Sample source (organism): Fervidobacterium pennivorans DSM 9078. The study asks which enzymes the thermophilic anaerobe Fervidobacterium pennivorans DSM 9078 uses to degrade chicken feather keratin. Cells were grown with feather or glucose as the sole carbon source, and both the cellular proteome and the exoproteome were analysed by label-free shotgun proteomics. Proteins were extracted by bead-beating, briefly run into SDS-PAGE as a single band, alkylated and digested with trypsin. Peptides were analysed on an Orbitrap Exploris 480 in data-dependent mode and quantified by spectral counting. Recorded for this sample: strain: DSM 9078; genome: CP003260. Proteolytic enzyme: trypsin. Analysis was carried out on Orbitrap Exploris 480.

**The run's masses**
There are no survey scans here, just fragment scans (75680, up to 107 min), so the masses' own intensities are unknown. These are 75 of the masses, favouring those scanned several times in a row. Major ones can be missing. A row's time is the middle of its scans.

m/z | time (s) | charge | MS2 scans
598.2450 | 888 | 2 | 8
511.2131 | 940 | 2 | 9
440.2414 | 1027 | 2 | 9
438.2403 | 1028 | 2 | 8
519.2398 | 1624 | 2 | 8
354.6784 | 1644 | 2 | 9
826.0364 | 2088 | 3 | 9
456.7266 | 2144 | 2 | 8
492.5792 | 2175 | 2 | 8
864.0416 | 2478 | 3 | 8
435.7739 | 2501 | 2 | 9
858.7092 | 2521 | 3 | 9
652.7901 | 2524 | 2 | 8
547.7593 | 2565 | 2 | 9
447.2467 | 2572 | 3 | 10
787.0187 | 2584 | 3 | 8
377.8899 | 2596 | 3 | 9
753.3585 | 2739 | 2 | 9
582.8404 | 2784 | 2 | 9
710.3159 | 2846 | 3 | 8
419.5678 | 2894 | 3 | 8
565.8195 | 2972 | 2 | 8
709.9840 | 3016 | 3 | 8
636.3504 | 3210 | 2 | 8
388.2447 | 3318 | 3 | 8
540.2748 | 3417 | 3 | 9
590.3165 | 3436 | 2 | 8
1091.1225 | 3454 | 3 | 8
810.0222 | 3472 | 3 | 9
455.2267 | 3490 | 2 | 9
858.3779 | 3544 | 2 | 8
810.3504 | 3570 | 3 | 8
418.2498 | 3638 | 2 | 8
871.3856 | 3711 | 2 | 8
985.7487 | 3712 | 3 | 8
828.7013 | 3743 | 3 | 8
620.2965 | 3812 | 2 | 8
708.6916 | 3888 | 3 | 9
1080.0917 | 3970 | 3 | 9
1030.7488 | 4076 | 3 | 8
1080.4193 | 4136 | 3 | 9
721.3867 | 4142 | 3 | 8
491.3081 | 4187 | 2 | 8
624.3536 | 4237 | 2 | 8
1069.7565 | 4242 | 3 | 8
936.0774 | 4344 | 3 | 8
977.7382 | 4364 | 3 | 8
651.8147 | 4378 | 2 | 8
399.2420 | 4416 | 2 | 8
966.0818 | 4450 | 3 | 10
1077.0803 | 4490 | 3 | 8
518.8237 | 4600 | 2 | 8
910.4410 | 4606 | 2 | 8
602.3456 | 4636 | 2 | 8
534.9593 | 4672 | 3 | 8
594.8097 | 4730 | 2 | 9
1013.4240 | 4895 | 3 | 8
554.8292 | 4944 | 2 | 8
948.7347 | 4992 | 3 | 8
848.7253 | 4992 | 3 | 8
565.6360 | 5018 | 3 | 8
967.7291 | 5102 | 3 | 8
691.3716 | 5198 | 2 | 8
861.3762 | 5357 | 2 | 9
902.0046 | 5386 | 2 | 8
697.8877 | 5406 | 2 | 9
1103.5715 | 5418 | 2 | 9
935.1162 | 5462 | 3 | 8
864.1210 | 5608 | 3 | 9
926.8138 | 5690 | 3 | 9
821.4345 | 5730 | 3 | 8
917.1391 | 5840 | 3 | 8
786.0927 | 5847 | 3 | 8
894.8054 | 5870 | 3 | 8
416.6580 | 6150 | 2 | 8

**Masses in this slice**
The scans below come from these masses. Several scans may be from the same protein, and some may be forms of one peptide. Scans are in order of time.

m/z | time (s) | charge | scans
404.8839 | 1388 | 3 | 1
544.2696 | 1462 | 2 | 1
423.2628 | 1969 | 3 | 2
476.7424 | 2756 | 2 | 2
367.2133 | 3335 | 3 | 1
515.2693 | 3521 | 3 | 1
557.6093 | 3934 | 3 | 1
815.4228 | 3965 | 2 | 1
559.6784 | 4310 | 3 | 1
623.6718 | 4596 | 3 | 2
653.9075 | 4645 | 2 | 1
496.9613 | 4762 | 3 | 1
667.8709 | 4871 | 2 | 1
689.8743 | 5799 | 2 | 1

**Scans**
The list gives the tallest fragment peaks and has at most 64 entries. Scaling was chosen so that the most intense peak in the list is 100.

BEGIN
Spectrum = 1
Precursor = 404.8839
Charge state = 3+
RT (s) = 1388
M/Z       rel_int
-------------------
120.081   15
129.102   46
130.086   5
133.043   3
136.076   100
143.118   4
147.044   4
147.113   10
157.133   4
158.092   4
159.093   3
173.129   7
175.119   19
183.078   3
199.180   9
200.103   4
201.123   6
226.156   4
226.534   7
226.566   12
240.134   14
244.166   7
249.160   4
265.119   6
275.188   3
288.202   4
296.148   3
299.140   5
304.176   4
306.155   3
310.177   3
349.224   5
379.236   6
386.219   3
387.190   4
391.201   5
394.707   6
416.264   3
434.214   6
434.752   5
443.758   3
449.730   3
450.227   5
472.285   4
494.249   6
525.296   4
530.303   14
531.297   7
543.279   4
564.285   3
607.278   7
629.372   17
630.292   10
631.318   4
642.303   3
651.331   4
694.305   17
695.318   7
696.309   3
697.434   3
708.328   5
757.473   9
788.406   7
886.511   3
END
Likeliest peptide: YYEKVNQLR (very high, 99%)
Protein: HD superfamily hydrolase of NAD metabolism (Ferpe_0964, H9UC31)
Ion assignments: [(136.076, "imm(Y)"), (175.119, "y1"), (629.372, "y5"), (530.303, "y4"), (757.473, "y6"), (379.236, "y6++"), (299.140, "a2"), (434.752, "y7-H2O++"), (288.202, "y2"), (158.092, "y1-NH3"), (525.296, "y8++"), (443.758, "y7++"), (416.264, "y3"), (886.511, "y7")]

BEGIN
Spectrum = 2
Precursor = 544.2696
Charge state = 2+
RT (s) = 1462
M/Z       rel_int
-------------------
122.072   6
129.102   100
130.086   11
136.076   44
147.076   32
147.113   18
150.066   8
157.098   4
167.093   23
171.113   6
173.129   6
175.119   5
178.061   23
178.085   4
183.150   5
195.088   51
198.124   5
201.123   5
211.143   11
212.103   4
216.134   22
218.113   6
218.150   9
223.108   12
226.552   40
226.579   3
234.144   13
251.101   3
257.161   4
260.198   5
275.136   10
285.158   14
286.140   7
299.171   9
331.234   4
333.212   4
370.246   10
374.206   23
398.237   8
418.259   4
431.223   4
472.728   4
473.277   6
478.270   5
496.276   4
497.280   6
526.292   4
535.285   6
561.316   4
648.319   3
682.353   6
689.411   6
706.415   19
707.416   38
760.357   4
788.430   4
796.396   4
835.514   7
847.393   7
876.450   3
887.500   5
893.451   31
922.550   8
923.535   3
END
Likeliest peptide: GHPNFGPYAK (very high, 99%)
Protein: HD superfamily hydrolase of NAD metabolism (Ferpe_0964, H9UC31)
Ion assignments: [(129.102, "y1-H2O"), (195.088, "b2"), (136.076, "imm(Y)"), (893.451, "y8"), (167.093, "a2"), (147.113, "y1"), (130.086, "y1-NH3"), (218.150, "y2"), (682.353, "y6"), (535.285, "y5"), (201.123, "y2-NH3"), (478.270, "y4"), (796.396, "y7")]

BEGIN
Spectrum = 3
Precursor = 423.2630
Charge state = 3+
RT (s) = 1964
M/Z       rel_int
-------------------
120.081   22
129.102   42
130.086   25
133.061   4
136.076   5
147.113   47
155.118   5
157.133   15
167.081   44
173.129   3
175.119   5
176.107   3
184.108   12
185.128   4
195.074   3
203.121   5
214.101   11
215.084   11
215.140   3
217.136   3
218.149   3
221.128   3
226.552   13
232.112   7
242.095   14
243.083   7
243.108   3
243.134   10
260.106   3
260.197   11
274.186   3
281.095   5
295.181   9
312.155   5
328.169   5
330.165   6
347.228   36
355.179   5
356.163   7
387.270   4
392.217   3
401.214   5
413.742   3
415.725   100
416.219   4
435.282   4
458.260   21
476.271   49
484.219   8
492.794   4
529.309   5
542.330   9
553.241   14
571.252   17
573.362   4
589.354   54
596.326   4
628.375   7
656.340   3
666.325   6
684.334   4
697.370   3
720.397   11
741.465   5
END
Likeliest peptide: ALVDKLVKPER (high, 90%)
Protein: HD superfamily hydrolase of NAD metabolism (Ferpe_0964, H9UC31)
Ion assignments: [(157.133, "a2"), (542.330, "y9++"), (628.375, "y5"), (175.119, "y1"), (401.214, "y3"), (529.309, "y4"), (741.465, "y6"), (492.794, "y8++"), (185.128, "b2"), (435.282, "y7++")]

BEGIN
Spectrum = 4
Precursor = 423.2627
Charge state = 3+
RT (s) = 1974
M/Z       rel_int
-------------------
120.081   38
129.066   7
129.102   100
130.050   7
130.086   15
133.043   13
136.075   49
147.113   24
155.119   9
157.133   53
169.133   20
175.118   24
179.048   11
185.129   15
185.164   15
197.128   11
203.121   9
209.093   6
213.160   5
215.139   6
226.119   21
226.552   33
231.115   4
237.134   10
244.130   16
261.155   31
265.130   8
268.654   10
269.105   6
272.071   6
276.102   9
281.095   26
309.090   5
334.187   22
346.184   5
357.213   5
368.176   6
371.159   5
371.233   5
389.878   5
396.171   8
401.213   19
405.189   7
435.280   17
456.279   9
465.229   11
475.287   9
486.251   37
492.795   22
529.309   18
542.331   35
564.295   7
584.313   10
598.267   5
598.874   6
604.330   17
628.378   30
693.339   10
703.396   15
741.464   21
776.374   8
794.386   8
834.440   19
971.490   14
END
The same precursor as scan 3 and at about the same time. The peaks in common include that scan's y1, y3, y4, y5, y6, y7++, y8++ and y9++.
Likeliest peptide: ALVDKLVKPER (very high, 99%)
Protein: HD superfamily hydrolase of NAD metabolism (Ferpe_0964, H9UC31)
Ion assignments: [(157.133, "a2"), (542.331, "y9++"), (628.378, "y5"), (175.118, "y1"), (492.795, "y8++"), (741.464, "y6"), (401.213, "y3"), (529.309, "y4"), (435.280, "y7++"), (185.129, "b2"), (456.279, "internal LVDK"), (598.874, "y10++"), (371.233, "y6++"), (357.213, "internal DKL")]
Likely also present: VPVHMVETINK/3 at m/z 422.90, with y1 147.113, b2 197.128, y2 261.155, y4 475.287, b5 564.295, y5 604.330, y6 703.396, y7 834.440

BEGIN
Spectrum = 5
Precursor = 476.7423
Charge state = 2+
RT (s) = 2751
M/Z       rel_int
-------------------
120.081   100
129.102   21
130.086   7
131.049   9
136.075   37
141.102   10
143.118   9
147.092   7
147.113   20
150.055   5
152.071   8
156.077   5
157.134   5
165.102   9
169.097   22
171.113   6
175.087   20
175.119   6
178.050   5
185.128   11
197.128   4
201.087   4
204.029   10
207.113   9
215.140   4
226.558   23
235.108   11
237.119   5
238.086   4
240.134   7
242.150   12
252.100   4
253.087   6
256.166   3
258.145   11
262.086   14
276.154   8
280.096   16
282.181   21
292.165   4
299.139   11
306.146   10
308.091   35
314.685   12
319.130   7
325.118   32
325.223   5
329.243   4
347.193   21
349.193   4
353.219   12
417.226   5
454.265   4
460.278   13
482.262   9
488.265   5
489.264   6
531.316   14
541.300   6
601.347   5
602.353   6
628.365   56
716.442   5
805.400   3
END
Likeliest peptide: no peptide assigned

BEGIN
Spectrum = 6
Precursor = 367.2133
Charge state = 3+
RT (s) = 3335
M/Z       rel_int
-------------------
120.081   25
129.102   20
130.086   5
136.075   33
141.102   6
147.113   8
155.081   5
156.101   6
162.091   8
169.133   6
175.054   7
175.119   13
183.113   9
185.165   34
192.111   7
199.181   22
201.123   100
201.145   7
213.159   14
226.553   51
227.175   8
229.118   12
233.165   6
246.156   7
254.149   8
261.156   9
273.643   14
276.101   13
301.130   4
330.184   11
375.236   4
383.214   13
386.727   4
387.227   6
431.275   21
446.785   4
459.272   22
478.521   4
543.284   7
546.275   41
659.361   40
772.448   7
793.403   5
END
Likeliest peptide: DLVLIYHAR (very high, 99%)
Protein: Transcription-repair-coupling factor (mfd, H9UEY5)
Ion assignments: [(201.123, "a2"), (546.275, "y4"), (659.361, "y5"), (185.165, "internal LV-CO"), (136.075, "imm(Y)"), (199.181, "internal LI-CO"), (213.159, "internal LV"), (273.643, "y4++"), (175.119, "y1"), (383.214, "y3"), (229.118, "b2"), (330.184, "y5++"), (227.175, "internal LI"), (246.156, "y2"), (772.448, "y6"), (192.111, "y3++"), (386.727, "y6++"), (301.130, "internal YH")]

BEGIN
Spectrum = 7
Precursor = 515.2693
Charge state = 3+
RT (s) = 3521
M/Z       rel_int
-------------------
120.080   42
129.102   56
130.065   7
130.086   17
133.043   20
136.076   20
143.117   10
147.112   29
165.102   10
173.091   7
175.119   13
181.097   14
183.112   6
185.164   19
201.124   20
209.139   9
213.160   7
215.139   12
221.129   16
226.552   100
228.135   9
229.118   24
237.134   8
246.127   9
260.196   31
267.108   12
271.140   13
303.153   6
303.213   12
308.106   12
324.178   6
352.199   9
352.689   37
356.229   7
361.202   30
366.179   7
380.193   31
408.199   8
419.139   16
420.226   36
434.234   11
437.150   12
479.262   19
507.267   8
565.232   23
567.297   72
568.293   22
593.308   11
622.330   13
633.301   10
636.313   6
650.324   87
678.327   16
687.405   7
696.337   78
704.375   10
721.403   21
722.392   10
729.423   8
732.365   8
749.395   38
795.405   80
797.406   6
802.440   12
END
Likeliest peptide: IEHVNGVVEFC[Carbamidomethyl]LK (very high, 99%)
Protein: HD superfamily hydrolase of NAD metabolism (Ferpe_0964, H9UC31)
Ion assignments: [(650.324, "b6"), (795.405, "y6"), (696.337, "y5"), (567.297, "y4"), (129.102, "y1-H2O"), (120.080, "imm(F)"), (749.395, "b7"), (420.226, "y3"), (260.196, "y2"), (380.193, "b3"), (147.112, "y1"), (229.118, "internal VE"), (721.403, "a7"), (201.124, "internal VE-CO"), (133.043, "imm(C(cam))"), (479.262, "b4"), (130.086, "y1-NH3"), (678.327, "y5-H2O"), (419.139, "internal EFC[Carbamidomethyl]-H2O"), (271.140, "internal VNG"), (622.330, "a6"), (215.139, "a2"), (267.108, "internal EH"), (308.106, "internal FC[Carbamidomethyl]"), (437.150, "internal EFC[Carbamidomethyl]"), (593.308, "b5"), (633.301, "b6-NH3"), (352.199, "a3"), (209.139, "internal HV-CO"), (732.365, "b7-NH3"), (237.134, "internal HV"), (408.199, "internal HVNG"), (366.179, "internal EHV")]

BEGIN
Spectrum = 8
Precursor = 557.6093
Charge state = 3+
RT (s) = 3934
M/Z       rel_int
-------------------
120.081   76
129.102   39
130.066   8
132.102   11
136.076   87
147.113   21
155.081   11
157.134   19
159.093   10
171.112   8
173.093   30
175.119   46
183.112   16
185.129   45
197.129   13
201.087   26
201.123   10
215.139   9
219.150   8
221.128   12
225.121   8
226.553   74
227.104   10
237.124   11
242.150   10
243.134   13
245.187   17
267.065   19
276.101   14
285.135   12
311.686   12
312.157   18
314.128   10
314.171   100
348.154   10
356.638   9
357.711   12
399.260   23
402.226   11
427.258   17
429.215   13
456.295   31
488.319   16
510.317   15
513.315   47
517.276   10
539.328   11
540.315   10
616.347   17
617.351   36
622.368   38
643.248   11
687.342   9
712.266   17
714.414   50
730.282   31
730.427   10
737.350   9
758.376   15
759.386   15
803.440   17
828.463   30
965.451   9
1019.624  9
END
Likeliest peptide: HFEDNSLNPESILR (very high, 99%)
Protein: Transcriptional regulator (Ferpe_1803, H9UEB3)
Ion assignments: [(120.081, "imm(F)"), (714.414, "y6"), (175.119, "y1"), (730.282, "b6"), (828.463, "y7"), (712.266, "b6-H2O"), (488.319, "y4"), (758.376, "y13-H2O++"), (285.135, "b2"), (357.711, "y6++"), (643.248, "b5"), (356.638, "b6-H2O++")]

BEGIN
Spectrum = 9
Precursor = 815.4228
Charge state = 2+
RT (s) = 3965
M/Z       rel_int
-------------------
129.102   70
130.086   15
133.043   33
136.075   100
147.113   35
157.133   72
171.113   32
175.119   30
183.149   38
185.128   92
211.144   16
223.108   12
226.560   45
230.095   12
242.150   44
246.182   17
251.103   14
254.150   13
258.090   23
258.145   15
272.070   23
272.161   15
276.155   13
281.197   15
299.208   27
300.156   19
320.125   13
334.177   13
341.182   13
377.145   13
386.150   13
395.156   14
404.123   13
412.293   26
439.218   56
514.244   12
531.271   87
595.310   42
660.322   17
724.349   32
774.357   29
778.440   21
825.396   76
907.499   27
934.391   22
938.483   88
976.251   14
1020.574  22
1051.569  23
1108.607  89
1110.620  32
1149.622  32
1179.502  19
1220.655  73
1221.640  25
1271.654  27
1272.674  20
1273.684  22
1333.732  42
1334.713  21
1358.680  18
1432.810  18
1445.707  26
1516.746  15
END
Likeliest peptide: IASSYGIITEGVYEK (very high, 99%)
Protein: HD superfamily hydrolase of NAD metabolism (Ferpe_0964, H9UC31)
Ion assignments: [(136.075, "imm(Y)"), (185.128, "b2"), (938.483, "y8"), (825.396, "y7"), (157.133, "a2"), (129.102, "y1-H2O"), (439.218, "y3"), (595.310, "y5"), (147.113, "y1"), (171.113, "internal GI"), (724.349, "y6"), (1271.654, "y11"), (1445.707, "y13"), (1051.569, "y9"), (1358.680, "y12"), (272.161, "b3"), (1516.746, "y14"), (258.145, "y2-H2O"), (130.086, "y1-NH3"), (395.156, "internal SSYG"), (251.103, "internal SY"), (254.150, "b3-H2O"), (334.177, "internal YGI"), (276.155, "y2"), (341.182, "b4-H2O"), (223.108, "internal SY-CO")]

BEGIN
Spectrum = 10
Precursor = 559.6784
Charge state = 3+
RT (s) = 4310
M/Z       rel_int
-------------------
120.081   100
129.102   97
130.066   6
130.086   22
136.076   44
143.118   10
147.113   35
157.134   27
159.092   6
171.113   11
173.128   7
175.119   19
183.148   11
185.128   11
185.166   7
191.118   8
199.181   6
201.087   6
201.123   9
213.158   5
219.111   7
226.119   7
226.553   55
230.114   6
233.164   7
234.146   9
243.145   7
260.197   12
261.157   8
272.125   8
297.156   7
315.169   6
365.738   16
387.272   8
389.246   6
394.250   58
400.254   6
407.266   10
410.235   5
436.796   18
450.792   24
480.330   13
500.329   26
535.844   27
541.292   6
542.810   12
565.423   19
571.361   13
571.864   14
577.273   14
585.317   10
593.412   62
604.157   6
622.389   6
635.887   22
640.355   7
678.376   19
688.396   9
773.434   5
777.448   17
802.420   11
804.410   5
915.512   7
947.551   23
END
Likeliest peptide: RPILLHGLVAAEFLK (very high, 99%)
Protein: HD superfamily hydrolase of NAD metabolism (Ferpe_0964, H9UC31)
Ion assignments: [(120.081, "imm(F)"), (129.102, "y1-H2O"), (593.412, "b5"), (394.250, "b7++"), (147.113, "y1"), (535.844, "b10++"), (500.329, "b9++"), (450.792, "b8++"), (947.551, "y9"), (635.887, "b12++"), (130.086, "y1-NH3"), (678.376, "y6"), (175.119, "b3-H2O++"), (777.448, "y7"), (365.738, "b6++"), (571.864, "b11++ isotope"), (571.361, "b11++"), (480.330, "b4"), (260.197, "y2"), (542.810, "y10++"), (171.113, "internal GL"), (143.118, "internal GL-CO"), (407.266, "y3"), (272.125, "internal AAE"), (261.157, "internal FL"), (185.166, "internal LV-CO"), (233.164, "internal FL-CO"), (201.087, "internal AE"), (213.158, "internal LV")]

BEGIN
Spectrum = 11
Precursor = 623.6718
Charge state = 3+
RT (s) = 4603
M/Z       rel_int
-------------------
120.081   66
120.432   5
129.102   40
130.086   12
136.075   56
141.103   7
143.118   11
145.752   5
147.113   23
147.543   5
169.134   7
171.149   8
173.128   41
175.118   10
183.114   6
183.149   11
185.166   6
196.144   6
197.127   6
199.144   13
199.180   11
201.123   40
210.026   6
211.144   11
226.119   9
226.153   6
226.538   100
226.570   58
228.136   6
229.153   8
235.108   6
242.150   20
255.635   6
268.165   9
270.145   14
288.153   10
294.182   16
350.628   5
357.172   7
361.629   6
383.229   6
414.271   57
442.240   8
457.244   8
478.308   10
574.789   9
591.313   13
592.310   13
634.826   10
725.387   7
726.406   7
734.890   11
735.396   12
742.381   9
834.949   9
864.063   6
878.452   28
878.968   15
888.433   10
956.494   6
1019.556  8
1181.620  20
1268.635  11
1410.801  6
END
Likeliest peptide: ISSISLSPKDDVVAYFK (very high, 99%)
Protein: Uncharacterized protein (Ferpe_0561, H9UB03)
Ion assignments: [(120.081, "imm(F)"), (136.075, "imm(Y)"), (173.128, "a2"), (129.102, "y1-H2O"), (201.123, "b2"), (878.452, "y16++"), (147.113, "y1"), (1181.620, "y10"), (294.182, "y2"), (270.145, "b3-H2O"), (199.144, "internal VV"), (591.313, "y10++"), (130.086, "y1-NH3"), (735.396, "y13++ isotope"), (1268.635, "y11"), (734.890, "y13++"), (634.826, "y11++"), (288.153, "b3"), (834.949, "y15++"), (171.149, "internal VV-CO"), (457.244, "y3"), (726.406, "y6"), (383.229, "b4-H2O"), (183.114, "b2-H2O"), (226.153, "internal PK"), (235.108, "internal AY")]

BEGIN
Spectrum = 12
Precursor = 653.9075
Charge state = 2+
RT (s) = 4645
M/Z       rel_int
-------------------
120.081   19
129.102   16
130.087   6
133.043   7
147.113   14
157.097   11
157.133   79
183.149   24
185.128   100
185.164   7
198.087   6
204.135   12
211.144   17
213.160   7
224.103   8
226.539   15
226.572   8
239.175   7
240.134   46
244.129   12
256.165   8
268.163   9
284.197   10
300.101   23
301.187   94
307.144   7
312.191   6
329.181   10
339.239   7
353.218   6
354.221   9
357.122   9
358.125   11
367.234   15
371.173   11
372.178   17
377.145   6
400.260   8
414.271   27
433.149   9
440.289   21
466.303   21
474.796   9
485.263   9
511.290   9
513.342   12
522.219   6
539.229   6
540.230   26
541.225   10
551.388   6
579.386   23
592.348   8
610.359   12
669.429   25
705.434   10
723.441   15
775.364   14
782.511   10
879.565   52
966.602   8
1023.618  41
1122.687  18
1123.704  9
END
Likeliest peptide: ALVGSPIGVVLPGK (very high, 99%)
Protein: Uncharacterized protein (Ferpe_0561, H9UB03)
Ion assignments: [(185.128, "b2"), (301.187, "y3"), (157.133, "a2"), (879.565, "y9"), (1023.618, "y11"), (414.271, "y4"), (669.429, "y7"), (183.149, "internal PI-CO"), (579.386, "internal PIGVVL"), (440.289, "y9++"), (466.303, "internal PIGVV"), (1122.687, "y12"), (211.144, "internal PI"), (129.102, "y1-H2O"), (367.234, "internal PIGV"), (147.113, "y1"), (513.342, "y5"), (204.135, "y2"), (244.129, "internal VGS"), (157.097, "internal VG"), (284.197, "b3"), (782.511, "y8"), (474.796, "y10-H2O++"), (268.163, "internal PIG"), (966.602, "y10"), (256.165, "internal GVV"), (185.164, "internal LV-CO"), (213.160, "internal LV"), (130.087, "y1-NH3")]

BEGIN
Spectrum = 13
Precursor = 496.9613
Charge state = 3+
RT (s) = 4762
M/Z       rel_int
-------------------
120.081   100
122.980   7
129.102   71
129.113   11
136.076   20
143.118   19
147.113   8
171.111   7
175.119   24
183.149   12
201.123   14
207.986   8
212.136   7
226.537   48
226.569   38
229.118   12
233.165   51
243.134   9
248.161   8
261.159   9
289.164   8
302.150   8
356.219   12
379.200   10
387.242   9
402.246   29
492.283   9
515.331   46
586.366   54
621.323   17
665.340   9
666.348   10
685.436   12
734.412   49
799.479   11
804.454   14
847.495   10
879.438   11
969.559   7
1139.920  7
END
Likeliest peptide: FKPFGINVALLNR (very high, 99%)
Protein: Transcription-repair-coupling factor (mfd, H9UEY5)
Ion assignments: [(120.081, "imm(F)"), (586.366, "y5"), (515.331, "y4"), (402.246, "y3"), (175.119, "y1"), (685.436, "y6"), (799.479, "y7"), (129.113, "imm(R)"), (289.164, "y2"), (302.150, "internal PFG")]

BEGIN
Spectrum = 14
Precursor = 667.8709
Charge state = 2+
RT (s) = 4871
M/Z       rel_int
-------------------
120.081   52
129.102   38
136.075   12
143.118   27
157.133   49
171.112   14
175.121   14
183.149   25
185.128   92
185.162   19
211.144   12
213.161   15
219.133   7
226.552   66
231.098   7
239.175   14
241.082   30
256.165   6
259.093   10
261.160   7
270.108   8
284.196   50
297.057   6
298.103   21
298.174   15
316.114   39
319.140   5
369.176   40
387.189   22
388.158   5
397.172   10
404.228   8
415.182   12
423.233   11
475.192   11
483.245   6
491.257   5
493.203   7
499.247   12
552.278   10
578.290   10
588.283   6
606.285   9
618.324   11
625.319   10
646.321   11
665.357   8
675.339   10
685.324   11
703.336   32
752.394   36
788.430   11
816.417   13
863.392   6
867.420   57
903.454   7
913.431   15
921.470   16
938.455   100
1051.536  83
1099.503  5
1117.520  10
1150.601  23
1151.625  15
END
Likeliest peptide: ALVLADSLEFTR (very high, 99%)
Protein: HD superfamily hydrolase of NAD metabolism (Ferpe_0964, H9UC31)
Ion assignments: [(938.455, "y8"), (185.128, "b2"), (1051.536, "y9"), (867.420, "y7"), (120.081, "imm(F)"), (284.196, "b3"), (157.133, "a2"), (752.394, "y6"), (1150.601, "y10"), (387.189, "internal LADS"), (213.161, "internal LV"), (175.121, "y1"), (423.233, "y3"), (552.278, "y4"), (665.357, "y5")]

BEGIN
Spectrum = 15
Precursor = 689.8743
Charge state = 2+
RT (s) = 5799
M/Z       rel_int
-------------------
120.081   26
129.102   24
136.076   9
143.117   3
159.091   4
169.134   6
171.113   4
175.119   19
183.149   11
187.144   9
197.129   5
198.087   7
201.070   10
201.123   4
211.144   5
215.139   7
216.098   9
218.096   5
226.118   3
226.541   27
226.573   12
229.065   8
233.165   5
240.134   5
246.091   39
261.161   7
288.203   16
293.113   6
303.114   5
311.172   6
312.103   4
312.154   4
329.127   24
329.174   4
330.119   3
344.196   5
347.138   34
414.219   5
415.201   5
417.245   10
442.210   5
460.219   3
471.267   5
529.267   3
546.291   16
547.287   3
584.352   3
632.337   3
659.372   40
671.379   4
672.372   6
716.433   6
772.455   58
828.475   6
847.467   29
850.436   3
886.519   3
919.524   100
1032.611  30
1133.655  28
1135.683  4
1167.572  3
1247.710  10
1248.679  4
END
Likeliest peptide: MNTLFIIEELR (very high, 99%)
Protein: HD superfamily hydrolase of NAD metabolism (Ferpe_0964, H9UC31)
Ion assignments: [(919.524, "y7"), (772.455, "y6"), (659.372, "y5"), (246.091, "b2"), (347.138, "b3"), (1032.611, "y8"), (1133.655, "y9"), (120.081, "imm(F)"), (329.127, "b3-H2O"), (175.119, "y1"), (546.291, "y4"), (288.203, "y2"), (417.245, "y3"), (1247.710, "y10"), (187.144, "internal TL-CO"), (216.098, "internal NT"), (229.065, "b2-NH3"), (215.139, "internal TL"), (198.087, "internal NT-H2O"), (261.161, "internal LF"), (233.165, "internal LF-CO"), (197.129, "internal TL-H2O"), (442.210, "b4-H2O"), (218.096, "a2"), (460.219, "b4"), (529.267, "y4-NH3")]

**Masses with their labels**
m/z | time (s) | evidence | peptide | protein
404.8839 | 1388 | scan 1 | YYEKVNQLR | HD superfamily hydrolase of NAD metabolism (H9UC31)
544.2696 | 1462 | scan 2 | GHPNFGPYAK | HD superfamily hydrolase of NAD metabolism (H9UC31)
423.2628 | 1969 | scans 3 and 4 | ALVDKLVKPER | HD superfamily hydrolase of NAD metabolism (H9UC31)
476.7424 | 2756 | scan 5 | unknown | -
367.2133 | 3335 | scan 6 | DLVLIYHAR | mfd
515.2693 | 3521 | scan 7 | IEHVNGVVEFC[Carbamidomethyl]LK | HD superfamily hydrolase of NAD metabolism (H9UC31)
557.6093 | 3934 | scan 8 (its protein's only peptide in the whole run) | HFEDNSLNPESILR | Transcriptional regulator (H9UEB3) (rests on one peptide)
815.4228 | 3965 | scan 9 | IASSYGIITEGVYEK | HD superfamily hydrolase of NAD metabolism (H9UC31)
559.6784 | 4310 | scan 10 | RPILLHGLVAAEFLK | HD superfamily hydrolase of NAD metabolism (H9UC31)
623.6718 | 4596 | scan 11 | ISSISLSPKDDVVAYFK | Uncharacterized protein (H9UB03)
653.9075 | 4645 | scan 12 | ALVGSPIGVVLPGK | Uncharacterized protein (H9UB03)
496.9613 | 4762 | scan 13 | FKPFGINVALLNR | mfd
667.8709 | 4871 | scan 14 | ALVLADSLEFTR | HD superfamily hydrolase of NAD metabolism (H9UC31)
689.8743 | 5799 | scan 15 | MNTLFIIEELR | HD superfamily hydrolase of NAD metabolism (H9UC31)

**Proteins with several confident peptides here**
- Scans 1, 2, 3, 4, 7, 9, 10, 14 and 15: 8 peptides of HD superfamily hydrolase of NAD metabolism (Ferpe_0964, H9UC31). These scans cover residues 1-35, 68-97 and 117-147 of its 192 residues.
- Scans 6 and 13: 2 peptides of Transcription-repair-coupling factor (mfd, H9UEY5). These scans cover residues 377-385 and 483-495 of its 929 residues.
- Scans 11 and 12: 2 peptides of Uncharacterized protein (Ferpe_0561, H9UB03). These scans cover residues 87-100 and 167-183 of its 580 residues.